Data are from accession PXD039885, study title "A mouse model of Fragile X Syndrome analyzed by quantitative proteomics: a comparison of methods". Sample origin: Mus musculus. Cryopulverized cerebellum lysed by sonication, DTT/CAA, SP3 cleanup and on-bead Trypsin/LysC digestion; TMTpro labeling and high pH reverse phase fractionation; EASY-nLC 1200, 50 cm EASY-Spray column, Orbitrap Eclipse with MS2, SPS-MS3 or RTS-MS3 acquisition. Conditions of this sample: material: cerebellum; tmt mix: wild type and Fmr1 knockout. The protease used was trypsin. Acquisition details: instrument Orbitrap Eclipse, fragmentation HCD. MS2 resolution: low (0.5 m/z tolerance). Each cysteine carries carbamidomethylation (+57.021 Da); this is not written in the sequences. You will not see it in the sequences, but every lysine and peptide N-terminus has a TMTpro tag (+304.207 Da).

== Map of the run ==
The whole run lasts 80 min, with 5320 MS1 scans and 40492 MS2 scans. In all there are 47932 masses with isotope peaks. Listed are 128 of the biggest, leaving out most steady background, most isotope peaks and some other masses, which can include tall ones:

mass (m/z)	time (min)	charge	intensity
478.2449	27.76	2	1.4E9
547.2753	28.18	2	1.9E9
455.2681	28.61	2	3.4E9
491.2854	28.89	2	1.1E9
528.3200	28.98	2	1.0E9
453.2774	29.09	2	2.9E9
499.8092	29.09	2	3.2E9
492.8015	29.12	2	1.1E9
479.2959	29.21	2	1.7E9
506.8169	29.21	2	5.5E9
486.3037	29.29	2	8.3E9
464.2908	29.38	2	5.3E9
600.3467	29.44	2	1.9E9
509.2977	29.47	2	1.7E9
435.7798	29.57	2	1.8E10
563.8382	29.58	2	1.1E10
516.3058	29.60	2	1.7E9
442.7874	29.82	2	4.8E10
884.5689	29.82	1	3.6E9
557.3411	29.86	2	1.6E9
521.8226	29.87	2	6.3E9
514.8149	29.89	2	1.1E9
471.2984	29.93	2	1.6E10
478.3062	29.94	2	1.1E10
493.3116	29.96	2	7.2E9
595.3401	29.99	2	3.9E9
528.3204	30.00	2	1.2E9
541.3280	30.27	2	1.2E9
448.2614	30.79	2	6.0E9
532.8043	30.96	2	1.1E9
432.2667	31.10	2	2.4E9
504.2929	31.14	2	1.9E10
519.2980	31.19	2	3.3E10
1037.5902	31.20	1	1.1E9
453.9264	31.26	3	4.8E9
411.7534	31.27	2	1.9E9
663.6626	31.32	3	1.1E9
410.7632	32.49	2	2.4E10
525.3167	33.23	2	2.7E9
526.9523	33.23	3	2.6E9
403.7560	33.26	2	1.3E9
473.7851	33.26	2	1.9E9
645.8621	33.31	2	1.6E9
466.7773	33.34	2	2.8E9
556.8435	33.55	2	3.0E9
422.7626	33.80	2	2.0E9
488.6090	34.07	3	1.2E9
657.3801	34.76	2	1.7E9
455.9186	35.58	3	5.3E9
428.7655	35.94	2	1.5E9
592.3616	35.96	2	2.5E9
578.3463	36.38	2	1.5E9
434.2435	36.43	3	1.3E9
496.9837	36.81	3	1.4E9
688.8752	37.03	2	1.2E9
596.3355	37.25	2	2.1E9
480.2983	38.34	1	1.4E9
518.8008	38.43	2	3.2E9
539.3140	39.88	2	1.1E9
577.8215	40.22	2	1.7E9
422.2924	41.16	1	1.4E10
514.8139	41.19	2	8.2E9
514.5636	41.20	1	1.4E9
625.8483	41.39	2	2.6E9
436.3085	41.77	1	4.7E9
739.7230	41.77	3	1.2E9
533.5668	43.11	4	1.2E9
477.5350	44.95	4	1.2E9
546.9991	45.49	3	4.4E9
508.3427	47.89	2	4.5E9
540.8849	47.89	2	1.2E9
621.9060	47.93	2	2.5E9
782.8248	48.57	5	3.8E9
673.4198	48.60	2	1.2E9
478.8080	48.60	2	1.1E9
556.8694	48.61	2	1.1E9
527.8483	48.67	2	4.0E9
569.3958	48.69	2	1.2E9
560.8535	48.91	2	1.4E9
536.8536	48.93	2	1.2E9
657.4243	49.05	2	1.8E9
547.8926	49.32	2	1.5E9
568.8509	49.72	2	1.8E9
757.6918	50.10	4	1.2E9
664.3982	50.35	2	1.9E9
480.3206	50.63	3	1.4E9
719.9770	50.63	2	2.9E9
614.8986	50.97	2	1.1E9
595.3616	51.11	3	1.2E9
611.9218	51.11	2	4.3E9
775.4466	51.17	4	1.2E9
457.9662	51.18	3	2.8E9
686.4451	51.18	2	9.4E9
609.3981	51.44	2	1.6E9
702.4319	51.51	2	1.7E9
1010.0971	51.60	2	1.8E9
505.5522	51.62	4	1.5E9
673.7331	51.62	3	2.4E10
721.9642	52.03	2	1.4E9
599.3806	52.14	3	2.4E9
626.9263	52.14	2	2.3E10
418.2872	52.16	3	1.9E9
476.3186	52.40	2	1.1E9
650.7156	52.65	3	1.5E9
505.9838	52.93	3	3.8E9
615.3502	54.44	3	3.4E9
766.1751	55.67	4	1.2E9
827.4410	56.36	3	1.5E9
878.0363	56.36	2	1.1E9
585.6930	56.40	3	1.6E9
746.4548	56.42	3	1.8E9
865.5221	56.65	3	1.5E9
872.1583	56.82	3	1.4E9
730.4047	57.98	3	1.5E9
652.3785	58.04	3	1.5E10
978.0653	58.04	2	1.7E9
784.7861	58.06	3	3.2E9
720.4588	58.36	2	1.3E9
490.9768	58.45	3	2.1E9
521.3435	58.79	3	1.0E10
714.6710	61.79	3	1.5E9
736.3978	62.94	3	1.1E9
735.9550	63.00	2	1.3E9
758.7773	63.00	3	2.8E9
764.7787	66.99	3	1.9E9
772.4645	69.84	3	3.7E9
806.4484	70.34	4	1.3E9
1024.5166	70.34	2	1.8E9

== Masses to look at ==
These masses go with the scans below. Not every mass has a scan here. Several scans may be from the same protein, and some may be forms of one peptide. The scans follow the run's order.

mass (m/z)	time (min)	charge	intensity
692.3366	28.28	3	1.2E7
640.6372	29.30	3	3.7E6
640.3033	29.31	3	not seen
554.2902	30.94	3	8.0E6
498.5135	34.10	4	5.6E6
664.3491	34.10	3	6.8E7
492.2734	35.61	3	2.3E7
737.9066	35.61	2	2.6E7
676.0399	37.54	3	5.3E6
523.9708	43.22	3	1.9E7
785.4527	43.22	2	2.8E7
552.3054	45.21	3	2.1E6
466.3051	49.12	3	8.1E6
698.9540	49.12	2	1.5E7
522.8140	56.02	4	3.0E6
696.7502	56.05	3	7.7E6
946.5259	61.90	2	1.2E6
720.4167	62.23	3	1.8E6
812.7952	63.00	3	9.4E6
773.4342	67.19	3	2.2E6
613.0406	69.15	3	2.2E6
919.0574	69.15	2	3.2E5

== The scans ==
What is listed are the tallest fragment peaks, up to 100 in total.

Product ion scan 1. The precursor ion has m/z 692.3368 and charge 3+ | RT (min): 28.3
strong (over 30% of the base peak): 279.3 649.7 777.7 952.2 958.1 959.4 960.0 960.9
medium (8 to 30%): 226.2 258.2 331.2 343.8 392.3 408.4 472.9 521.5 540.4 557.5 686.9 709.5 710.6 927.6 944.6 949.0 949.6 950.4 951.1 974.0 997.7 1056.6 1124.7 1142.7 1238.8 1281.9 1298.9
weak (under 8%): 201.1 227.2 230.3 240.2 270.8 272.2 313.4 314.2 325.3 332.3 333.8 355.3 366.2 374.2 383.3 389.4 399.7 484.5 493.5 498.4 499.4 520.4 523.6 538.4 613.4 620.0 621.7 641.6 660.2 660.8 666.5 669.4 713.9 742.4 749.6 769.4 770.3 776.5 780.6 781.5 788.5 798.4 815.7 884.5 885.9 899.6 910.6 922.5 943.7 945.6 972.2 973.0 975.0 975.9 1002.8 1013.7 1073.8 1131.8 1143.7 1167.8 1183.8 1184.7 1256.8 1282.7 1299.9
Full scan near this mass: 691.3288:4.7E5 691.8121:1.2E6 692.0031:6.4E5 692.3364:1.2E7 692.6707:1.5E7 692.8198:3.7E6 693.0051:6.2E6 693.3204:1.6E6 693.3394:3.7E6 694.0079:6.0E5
Peptide matches:
1. SEQQPQEEEEPERR (confidence 99%)
Explained peaks: 279.3 y4²⁺ | 331.2 y2 | 343.8 y5²⁺ | 392.3 b1 | 408.4 y6²⁺ | 472.9 y7²⁺ | 493.5 a2 | 521.5 b2 | 540.4 y4-NH3 | 557.5 y4 | 621.7 a3 | 649.7 b3 | 777.7 b4 | 815.7 y6 | 927.6 y7-NH3 | 944.6 y7 | 945.6 y7+i | 951.1 b13²⁺ | 1002.8 b6 | 1073.8 y8 | 1131.8 b7 | 1281.9 y10-NH3 | 1282.7 y10-NH3+i | 1298.9 y10 | 1299.9 y10+i

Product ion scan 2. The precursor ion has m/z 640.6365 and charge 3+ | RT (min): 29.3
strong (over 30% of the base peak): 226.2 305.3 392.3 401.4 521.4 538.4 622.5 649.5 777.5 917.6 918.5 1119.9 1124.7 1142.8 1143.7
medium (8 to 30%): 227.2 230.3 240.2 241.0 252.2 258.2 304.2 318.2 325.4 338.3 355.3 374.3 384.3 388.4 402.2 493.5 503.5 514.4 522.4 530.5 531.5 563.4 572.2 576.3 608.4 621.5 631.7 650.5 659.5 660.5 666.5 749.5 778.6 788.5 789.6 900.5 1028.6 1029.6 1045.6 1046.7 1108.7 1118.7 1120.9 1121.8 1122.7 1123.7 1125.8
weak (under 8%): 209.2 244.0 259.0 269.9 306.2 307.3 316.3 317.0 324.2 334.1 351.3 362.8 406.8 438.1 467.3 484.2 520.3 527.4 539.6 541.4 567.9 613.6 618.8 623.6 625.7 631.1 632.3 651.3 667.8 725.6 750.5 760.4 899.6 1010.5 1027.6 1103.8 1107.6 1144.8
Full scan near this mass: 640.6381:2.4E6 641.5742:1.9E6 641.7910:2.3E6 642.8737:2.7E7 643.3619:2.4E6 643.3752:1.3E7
Peptide matches:
1. SEQQPQEEEEPER picked at isotope +1 (confidence 99%)
Explained peaks: 304.2 y2 | 401.4 y3 | 402.2 y3+i | 503.5 b2-H2O | 521.4 b2 | 522.4 b2+i | 530.5 y4 | 531.5 y4+i | 572.2 y9²⁺ | 621.5 a3 | 631.1 b8²⁺ | 649.5 b3 | 650.5 b3+i | 659.5 y5 | 660.5 y5+i | 777.5 b4 | 778.6 b4+i | 788.5 y6 | 899.6 y7-H2O | 900.5 y7-NH3 | 917.6 y7 | 918.5 y7+i | 1027.6 y8-H2O | 1045.6 y8 | 1046.7 y8+i | 1142.8 y9 | 1143.7 y9+i

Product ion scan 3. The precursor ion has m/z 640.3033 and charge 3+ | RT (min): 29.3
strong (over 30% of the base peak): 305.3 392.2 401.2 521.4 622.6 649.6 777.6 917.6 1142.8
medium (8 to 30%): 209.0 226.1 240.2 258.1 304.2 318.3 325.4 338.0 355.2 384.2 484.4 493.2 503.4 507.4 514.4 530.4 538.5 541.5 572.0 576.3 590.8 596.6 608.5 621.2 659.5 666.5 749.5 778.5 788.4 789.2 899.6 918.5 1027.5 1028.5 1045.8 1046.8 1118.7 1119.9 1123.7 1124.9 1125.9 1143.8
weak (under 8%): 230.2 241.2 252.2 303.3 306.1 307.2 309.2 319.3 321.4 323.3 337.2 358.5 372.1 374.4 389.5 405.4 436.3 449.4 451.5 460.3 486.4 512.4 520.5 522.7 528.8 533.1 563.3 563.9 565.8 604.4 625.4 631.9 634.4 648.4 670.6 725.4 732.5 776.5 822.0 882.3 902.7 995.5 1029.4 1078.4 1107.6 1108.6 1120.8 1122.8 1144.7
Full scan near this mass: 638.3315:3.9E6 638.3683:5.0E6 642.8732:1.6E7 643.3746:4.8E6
Relative to scan 1, the neutral mass is about 156.10 Da lighter. The peaks in common include scan 1's b1, b2, b3 and b4. Shifted by that mass: that scan's y4 to 401.2 (y3 here), y6 to 659.5 (y5 here), y7 to 788.4 (y6 here), y8 to 917.6 (y7 here), y10 to 1142.8 (y9 here).
Peptide matches:
1. SEQQPQEEEEPER (confidence 99%)
Explained peaks: 304.2 y2 | 392.2 b1 | 401.2 y3 | 503.4 b2-H2O | 512.4 y4-H2O | 521.4 b2 | 530.4 y4 | 572.0 y9²⁺ | 649.6 b3 | 659.5 y5 | 777.6 b4 | 778.5 b4+i | 788.4 y6 | 917.6 y7 | 918.5 y7+i | 1045.8 y8 | 1046.8 y8+i | 1142.8 y9 | 1143.8 y9+i

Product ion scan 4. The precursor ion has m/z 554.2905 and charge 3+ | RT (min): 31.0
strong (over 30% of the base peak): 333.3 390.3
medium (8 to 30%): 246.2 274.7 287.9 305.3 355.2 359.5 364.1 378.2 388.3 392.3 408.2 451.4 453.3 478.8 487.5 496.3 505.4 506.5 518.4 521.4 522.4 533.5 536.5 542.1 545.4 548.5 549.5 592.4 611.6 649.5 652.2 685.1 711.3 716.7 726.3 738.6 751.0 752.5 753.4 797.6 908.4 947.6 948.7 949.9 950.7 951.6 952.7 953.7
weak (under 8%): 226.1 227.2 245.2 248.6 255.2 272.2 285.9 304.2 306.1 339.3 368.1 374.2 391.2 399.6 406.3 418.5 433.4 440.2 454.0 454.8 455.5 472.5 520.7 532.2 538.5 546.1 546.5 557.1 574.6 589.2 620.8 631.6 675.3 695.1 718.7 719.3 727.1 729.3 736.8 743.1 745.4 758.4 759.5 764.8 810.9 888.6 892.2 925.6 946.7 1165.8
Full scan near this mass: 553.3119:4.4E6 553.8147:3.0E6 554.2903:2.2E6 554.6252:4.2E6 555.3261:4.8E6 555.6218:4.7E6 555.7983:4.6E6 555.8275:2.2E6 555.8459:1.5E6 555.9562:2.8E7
Peptide matches:
1. SLSGSQADDHIAR (confidence 99%)
Explained peaks: 246.2 y2 | 390.3 y7-H2O²⁺ | 392.3 b1 | 496.3 y4 | 505.4 b2 | 548.5 precursor-H2O³⁺ | 592.4 b3 | 649.5 b4 | 652.2 b10²⁺ | 726.3 y6 | 925.6 y8 | 1165.8 b9

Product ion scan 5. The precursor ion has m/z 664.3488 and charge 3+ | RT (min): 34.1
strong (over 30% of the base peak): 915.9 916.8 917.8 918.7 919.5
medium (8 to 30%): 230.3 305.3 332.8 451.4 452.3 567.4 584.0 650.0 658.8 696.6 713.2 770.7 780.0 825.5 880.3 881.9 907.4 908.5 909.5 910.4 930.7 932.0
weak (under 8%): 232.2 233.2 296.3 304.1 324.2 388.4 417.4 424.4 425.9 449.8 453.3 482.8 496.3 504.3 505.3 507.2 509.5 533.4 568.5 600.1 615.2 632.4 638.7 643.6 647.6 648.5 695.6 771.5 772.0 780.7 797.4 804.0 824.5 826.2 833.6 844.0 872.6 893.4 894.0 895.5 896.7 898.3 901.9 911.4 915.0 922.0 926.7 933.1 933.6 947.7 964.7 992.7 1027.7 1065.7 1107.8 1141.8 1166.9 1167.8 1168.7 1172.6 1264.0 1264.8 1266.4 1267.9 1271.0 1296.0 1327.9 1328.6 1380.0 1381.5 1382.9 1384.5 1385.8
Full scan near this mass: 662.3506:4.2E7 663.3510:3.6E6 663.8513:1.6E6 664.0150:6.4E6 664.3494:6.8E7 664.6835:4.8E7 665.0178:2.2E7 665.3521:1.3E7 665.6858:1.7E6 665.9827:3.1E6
Peptide matches:
1. FDEETTNGEGRK (confidence 99%)
Explained peaks: 332.8 y3²⁺ | 424.4 a1 | 425.9 y5²⁺ | 451.4 y1 | 482.8 y6²⁺ | 505.3 b6-H2O²⁺ | 567.4 b2 | 568.5 b2+i | 584.0 y8²⁺ | 647.6 y3-NH3 | 658.8 precursor-H2O³⁺ | 696.6 b3 | 713.2 y10²⁺ | 770.7 y11²⁺ | 825.5 b4 | 833.6 y5-NH3 | 926.7 b5 | 964.7 y6 | 1065.7 y7 | 1166.9 y8 | 1167.8 y8+i | 1296.0 y9 | 1327.9 b9 | 1384.5 b10

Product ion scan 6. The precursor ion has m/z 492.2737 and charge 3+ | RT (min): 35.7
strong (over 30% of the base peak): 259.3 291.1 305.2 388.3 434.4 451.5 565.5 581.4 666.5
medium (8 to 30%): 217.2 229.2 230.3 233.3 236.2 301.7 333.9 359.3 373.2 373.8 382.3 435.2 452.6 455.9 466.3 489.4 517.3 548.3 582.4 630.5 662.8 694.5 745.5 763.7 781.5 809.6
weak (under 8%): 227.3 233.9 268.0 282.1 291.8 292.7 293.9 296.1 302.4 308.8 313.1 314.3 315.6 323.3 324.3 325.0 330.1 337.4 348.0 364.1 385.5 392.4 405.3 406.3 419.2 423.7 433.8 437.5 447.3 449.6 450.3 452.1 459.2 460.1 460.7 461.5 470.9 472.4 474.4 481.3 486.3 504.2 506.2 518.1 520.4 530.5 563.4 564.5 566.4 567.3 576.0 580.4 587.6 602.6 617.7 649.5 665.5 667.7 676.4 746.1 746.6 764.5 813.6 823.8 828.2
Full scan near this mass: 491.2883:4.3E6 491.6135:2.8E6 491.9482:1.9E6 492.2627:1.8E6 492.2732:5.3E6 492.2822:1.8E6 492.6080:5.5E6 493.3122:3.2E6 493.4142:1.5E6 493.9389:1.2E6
Peptide matches:
1. EM[+15.9949]LDTNK (confidence 99%)
Explained peaks: 333.9 y3²⁺ | 434.4 b1 | 435.2 b1+i | 451.5 y1 | 455.9 b5²⁺ | 563.4 b2-H2O | 565.5 y2 | 566.4 y2+i | 581.4 b2 | 582.4 b2+i | 666.5 y3 | 667.7 y3+i | 694.5 b3 | 781.5 y4 | 809.6 b4

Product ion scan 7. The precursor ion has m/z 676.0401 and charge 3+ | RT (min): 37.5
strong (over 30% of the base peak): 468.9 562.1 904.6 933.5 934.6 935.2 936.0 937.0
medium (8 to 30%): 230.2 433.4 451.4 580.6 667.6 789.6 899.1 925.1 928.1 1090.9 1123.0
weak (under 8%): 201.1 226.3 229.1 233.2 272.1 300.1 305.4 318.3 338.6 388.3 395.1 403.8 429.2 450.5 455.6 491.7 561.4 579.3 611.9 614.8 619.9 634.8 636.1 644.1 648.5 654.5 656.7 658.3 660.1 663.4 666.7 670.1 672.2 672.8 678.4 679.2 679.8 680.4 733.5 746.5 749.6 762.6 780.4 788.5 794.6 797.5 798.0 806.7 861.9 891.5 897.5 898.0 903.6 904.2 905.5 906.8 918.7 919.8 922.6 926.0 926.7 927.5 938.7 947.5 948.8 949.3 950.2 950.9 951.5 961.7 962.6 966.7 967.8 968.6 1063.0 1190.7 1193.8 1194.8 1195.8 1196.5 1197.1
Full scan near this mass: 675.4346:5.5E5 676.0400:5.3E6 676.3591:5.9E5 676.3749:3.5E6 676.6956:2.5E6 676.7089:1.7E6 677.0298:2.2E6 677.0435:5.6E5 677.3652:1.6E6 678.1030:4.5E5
Peptide matches:
1. QQDLDGELRSEK (confidence 99%)
Explained peaks: 433.4 b1 | 451.4 y1 or y9³⁺ | 468.9 y5²⁺ | 562.1 y7²⁺ | 580.6 y2 | 648.5 a3 | 667.6 y3 | 789.6 b4 | 904.6 b5 | 905.5 b5+i | 961.7 b6 | 1090.9 b7 | 1123.0 y7

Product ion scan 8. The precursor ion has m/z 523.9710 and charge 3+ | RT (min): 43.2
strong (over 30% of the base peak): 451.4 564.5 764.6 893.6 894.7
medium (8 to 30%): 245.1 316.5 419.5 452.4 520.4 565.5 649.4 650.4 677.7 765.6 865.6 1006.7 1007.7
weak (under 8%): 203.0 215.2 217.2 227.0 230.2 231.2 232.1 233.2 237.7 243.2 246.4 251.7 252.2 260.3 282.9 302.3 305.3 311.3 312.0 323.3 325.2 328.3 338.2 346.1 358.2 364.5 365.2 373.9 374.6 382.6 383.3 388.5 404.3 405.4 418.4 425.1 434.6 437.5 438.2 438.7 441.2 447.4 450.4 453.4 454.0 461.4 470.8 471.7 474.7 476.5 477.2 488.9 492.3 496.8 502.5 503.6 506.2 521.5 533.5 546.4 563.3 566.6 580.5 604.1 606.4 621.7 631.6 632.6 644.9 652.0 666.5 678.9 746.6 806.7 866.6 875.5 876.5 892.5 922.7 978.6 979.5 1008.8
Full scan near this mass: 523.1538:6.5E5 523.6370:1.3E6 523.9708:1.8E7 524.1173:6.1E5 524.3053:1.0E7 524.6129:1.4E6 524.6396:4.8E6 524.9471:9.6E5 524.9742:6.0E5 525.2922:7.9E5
Peptide matches:
1. NTEDEILK (confidence 99%)
Explained peaks: 282.9 y2²⁺ | 373.9 b4-H2O²⁺ | 419.5 b1 | 447.4 b5²⁺ | 451.4 y1 | 452.4 y1+i | 502.5 b2-H2O | 503.6 b2-H2O+i | 520.4 b2 | 521.5 b2+i | 564.5 y2 | 565.5 y2+i | 649.4 b3 | 650.4 b3+i | 677.7 y3 | 678.9 y3+i | 764.6 b4 | 765.6 b4+i | 865.6 a5 | 893.6 b5 | 894.7 b5+i | 1006.7 b6

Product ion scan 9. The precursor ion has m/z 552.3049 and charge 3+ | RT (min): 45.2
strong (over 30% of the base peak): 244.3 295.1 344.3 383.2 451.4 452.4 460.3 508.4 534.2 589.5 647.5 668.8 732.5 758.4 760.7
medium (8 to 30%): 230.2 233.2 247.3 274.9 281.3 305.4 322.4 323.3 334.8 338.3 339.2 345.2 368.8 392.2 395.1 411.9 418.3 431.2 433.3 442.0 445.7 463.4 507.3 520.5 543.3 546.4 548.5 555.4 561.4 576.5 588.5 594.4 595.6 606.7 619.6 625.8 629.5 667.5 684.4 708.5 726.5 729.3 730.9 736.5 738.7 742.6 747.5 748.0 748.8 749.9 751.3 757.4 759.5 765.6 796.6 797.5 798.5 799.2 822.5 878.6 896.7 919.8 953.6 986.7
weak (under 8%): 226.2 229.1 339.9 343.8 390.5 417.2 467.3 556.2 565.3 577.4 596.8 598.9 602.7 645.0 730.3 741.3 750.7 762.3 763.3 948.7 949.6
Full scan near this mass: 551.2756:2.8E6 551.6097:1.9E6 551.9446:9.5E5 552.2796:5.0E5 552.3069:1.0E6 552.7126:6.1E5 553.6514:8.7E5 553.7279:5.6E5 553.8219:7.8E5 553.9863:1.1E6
Peptide matches:
1. FHFPGPCGK (confidence 99%)
Explained peaks: 383.2 y4²⁺ | 411.9 y5²⁺ | 417.2 b4²⁺ | 445.7 b5²⁺ | 451.4 y1 | 460.3 y6²⁺ | 508.4 y2 | 534.2 y7²⁺ | 561.4 a2 | 589.5 b2 | 668.8 y3 | 708.5 a3 | 736.5 b3 | 765.6 y4 | 822.5 y5

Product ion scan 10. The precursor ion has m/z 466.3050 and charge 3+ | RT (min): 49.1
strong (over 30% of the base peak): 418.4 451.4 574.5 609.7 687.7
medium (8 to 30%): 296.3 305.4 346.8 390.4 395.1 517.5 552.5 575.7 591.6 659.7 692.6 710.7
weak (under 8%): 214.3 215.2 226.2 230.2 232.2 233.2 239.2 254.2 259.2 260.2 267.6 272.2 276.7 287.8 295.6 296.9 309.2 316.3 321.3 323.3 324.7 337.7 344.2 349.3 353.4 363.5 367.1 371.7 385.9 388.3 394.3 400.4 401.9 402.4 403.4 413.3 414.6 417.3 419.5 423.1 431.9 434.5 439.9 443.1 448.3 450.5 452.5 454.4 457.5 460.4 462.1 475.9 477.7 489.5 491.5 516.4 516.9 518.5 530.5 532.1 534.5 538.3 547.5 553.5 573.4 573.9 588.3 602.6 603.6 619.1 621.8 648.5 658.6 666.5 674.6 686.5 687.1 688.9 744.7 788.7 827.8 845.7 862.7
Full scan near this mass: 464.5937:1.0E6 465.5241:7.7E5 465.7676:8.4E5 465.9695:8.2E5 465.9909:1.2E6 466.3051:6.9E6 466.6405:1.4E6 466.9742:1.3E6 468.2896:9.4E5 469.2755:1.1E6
Peptide matches:
1. LVGLTGTK (confidence 99%)
Explained peaks: 305.4 y3²⁺ | 346.8 y4-H2O²⁺ | 390.4 a1 | 395.1 b5²⁺ | 418.4 b1 | 419.5 b1+i | 451.4 y1 | 452.5 y1+i | 489.5 a2 | 517.5 b2 | 518.5 b2+i | 534.5 y2-H2O | 552.5 y2 | 553.5 y2+i | 574.5 b3 | 575.7 b3+i | 591.6 y3-H2O | 609.7 y3 | 687.7 b4 | 692.6 y4-H2O | 710.7 y4 | 788.7 b5 | 845.7 b6

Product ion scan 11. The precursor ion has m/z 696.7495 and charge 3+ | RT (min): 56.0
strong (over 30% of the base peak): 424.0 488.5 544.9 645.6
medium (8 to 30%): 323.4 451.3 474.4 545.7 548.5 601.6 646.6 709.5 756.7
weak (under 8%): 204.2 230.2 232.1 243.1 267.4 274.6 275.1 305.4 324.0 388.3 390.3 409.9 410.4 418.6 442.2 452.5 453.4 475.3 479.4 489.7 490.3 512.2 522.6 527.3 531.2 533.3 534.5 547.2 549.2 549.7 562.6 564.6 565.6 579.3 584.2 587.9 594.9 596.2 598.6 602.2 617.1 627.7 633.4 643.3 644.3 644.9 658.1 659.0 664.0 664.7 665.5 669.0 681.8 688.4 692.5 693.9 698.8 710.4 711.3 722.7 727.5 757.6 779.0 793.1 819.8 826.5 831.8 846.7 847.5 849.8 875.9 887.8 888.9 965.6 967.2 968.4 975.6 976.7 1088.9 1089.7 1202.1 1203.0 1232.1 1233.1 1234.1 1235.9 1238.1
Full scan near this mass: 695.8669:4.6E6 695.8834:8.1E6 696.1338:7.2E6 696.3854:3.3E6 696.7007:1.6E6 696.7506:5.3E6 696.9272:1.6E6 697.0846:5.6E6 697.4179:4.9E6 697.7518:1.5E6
Peptide matches:
1. LGSFHELLLEPPK (confidence 99%)
Explained peaks: 323.4 y3²⁺ | 418.6 b1 | 424.0 b5²⁺ | 451.3 y1 | 452.5 y1+i | 488.5 b6²⁺ | 534.5 a3 | 544.9 b7²⁺ | 548.5 y2 | 562.6 b3 | 601.6 b8²⁺ | 645.6 y3 | 646.6 y3+i | 658.1 b9²⁺ | 709.5 b4 | 722.7 b10²⁺ | 756.7 y4-H2O | 846.7 b5 | 847.5 b5+i | 887.8 y5 | 975.6 b6 | 976.7 b6+i

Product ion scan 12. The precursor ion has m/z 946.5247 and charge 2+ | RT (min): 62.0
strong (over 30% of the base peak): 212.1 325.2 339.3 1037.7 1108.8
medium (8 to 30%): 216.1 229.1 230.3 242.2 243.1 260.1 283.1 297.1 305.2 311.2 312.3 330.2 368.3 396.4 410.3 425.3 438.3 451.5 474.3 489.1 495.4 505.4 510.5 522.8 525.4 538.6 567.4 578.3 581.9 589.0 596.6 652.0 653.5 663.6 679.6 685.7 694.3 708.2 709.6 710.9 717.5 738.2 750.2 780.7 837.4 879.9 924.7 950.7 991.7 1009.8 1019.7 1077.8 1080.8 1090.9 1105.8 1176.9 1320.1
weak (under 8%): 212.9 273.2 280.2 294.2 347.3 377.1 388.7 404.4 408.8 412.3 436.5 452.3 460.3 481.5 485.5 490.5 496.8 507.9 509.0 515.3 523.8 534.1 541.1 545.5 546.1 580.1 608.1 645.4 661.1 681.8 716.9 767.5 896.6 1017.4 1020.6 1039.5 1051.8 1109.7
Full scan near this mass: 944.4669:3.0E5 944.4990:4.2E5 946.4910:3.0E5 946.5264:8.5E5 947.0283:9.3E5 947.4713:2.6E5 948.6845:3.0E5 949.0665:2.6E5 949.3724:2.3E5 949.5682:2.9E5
Peptide matches: none found

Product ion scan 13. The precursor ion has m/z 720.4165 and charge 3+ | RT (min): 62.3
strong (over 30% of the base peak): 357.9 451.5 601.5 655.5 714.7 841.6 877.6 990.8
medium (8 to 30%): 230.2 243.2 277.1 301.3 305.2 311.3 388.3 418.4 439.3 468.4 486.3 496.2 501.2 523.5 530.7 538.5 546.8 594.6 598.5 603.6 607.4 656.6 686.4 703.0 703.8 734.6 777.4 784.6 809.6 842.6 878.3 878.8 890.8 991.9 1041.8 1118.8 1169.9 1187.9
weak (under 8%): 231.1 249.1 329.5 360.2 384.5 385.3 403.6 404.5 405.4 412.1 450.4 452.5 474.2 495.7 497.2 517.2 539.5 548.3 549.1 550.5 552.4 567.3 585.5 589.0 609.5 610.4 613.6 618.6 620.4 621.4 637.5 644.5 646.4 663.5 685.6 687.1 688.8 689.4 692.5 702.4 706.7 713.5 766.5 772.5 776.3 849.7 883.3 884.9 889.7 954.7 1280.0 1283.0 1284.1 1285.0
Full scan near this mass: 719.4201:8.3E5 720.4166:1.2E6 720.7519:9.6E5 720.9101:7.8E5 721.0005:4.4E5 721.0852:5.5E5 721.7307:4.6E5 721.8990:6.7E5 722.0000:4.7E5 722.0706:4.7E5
Peptide matches:
1. PGAALYLQSIGEGFK (confidence 99%)
Explained peaks: 301.3 b4²⁺ | 357.9 b5²⁺ | 451.5 y1 | 452.5 y1+i | 496.2 b7²⁺ | 585.5 y8²⁺ | 594.6 b9-H2O²⁺ | 598.5 y2 | 601.5 b4 | 603.6 b9²⁺ | 655.5 y3 | 656.6 y3+i | 784.6 y4 | 841.6 y5 | 842.6 y5+i | 877.6 b6 | 954.7 y6 | 990.8 b7 | 991.9 b7+i | 1041.8 y7 | 1118.8 b8 | 1169.9 y8

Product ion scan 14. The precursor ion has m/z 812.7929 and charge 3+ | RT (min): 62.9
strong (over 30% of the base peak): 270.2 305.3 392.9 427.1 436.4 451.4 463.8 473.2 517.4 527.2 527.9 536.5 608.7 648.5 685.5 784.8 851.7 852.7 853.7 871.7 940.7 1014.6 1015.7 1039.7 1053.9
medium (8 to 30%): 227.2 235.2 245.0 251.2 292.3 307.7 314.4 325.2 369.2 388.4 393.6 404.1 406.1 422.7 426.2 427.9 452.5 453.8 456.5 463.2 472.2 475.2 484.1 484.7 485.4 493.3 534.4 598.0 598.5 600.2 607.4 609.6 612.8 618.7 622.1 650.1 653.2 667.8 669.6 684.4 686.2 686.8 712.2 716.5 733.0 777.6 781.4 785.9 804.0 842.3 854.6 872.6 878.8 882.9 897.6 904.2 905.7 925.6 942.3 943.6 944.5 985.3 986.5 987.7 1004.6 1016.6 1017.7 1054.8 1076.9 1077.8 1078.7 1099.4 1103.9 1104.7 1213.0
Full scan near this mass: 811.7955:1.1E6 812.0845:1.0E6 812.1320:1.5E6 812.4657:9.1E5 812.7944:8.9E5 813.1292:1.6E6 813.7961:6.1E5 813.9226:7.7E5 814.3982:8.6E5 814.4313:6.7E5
Peptide matches:
1. VIPAVSISYVVYENM[+15.9949]K (confidence 99%)
Explained peaks: 451.4 y1 | 452.5 y1+i | 517.4 b2 | 536.5 b8²⁺ | 598.5 y2 | 685.5 b4 | 871.7 b6 | 872.6 b6+i | 1004.6 y5

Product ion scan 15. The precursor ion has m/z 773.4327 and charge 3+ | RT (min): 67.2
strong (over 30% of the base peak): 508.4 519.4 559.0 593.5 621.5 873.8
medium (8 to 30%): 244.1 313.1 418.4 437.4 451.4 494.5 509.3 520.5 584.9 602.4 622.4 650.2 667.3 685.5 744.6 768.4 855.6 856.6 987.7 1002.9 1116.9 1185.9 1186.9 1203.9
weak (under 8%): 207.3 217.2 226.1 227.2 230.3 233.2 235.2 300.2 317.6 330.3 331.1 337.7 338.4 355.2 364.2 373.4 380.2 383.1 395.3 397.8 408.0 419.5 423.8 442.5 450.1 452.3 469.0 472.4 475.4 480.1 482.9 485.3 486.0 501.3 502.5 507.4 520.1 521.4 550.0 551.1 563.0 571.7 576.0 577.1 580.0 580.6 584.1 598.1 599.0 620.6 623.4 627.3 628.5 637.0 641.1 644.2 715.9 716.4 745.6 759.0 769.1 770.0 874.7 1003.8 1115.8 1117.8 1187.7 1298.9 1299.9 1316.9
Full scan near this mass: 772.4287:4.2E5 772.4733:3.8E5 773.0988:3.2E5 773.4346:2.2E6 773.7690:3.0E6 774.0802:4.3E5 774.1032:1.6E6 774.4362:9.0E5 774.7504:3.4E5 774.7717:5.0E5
Peptide matches:
1. LTPQENESLFSFLGK (confidence 99%)
Explained peaks: 418.4 b1 | 437.4 b5²⁺ | 451.4 y1 | 452.3 y1+i | 494.5 b6²⁺ | 508.4 y2 | 509.3 y2+i | 519.4 b2 | 593.5 b8-H2O²⁺ | 621.5 y3 | 622.4 y3+i | 650.2 b9-H2O²⁺ | 744.6 b4 | 745.6 b4+i | 768.4 y4 | 855.6 y5 | 856.6 y5+i | 873.8 b5 | 874.7 b5+i | 987.7 b6 | 1002.9 y6 | 1003.8 y6+i | 1115.8 y7 | 1116.9 b7 | 1117.8 b7+i | 1203.9 b8 | 1316.9 b9

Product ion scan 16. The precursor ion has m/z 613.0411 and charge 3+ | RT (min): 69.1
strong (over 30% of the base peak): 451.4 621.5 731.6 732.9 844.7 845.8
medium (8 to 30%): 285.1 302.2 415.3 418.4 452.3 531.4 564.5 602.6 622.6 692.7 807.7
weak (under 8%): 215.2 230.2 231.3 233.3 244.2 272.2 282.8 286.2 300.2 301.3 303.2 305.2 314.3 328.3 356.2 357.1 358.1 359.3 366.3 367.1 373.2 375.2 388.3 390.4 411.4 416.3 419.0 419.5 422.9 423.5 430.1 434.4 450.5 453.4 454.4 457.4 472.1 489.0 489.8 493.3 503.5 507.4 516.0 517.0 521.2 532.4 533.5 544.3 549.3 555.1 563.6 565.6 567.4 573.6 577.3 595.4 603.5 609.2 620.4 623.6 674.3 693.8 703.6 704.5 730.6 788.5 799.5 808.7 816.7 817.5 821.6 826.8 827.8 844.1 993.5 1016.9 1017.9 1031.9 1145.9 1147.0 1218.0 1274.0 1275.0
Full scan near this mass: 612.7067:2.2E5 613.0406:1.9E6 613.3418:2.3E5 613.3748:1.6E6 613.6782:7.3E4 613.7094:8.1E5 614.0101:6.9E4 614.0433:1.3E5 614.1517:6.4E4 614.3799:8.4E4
Peptide matches:
1. IIAELWDAGIK (confidence 99%)
Explained peaks: 390.4 a1 | 418.4 b1 | 451.4 y1 | 452.3 y1+i | 503.5 a2 | 516.0 b6²⁺ | 531.4 b2 | 532.4 b2+i | 564.5 y2 | 565.6 y2+i | 602.6 b3 | 621.5 y3 | 622.6 y3+i | 692.7 y4 | 693.8 y4+i | 703.6 a4 | 731.6 b4 | 807.7 y5 | 808.7 y5+i | 844.7 b5 | 845.8 b5+i | 1145.9 b7 | 1274.0 b9 | 1275.0 b9+i

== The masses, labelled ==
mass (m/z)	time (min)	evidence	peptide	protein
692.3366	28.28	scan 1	SEQQPQEEEEPERR	Ralbp1
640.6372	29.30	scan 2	SEQQPQEEEEPER picked at isotope +1	Ralbp1
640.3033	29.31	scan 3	SEQQPQEEEEPER	Ralbp1
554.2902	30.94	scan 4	SLSGSQADDHIAR	Dpysl4
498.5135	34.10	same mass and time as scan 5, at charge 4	FDEETTNGEGRK	Tmod2
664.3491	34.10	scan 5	FDEETTNGEGRK	Tmod2
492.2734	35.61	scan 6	EM[+15.9949]LDTNK	Ap3b2
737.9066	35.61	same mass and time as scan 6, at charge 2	EM[+15.9949]LDTNK	Ap3b2
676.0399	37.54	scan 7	QQDLDGELRSEK	Cdc5l
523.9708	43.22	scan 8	NTEDEILK	Cdc5l
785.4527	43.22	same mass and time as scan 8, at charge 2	NTEDEILK	Cdc5l
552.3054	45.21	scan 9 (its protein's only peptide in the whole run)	FHFPGPCGK	Sirt5 (rests on one peptide)
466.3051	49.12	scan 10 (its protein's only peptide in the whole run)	LVGLTGTK	Sco1 (rests on one peptide)
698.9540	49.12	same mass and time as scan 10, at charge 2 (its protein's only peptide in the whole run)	LVGLTGTK	Sco1 (rests on one peptide)
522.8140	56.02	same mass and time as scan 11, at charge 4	LGSFHELLLEPPK	Ppp6r3
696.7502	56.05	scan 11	LGSFHELLLEPPK	Ppp6r3
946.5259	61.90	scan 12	unassigned	-
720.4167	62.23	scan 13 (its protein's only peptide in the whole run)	PGAALYLQSIGEGFK	Sos1 (rests on one peptide)
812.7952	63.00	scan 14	VIPAVSISYVVYENM[+15.9949]K	Slc25a23
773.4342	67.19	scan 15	LTPQENESLFSFLGK	Wasl
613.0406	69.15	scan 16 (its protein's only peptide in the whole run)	IIAELWDAGIK	Hars2 (rests on one peptide)
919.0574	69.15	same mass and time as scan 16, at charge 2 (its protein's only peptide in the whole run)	IIAELWDAGIK	Hars2 (rests on one peptide)

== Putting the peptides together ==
- Scans 1, 2 and 3: 2 peptides of RalA-binding protein 1 (Ralbp1, Q62172). These scans cover residues 601-614 of its 648 residues.
- Scans 7 and 8: 2 peptides of Cell division cycle 5-like protein (Cdc5l, Q6A068). These scans cover residues 13-20 and 244-255 of its 802 residues.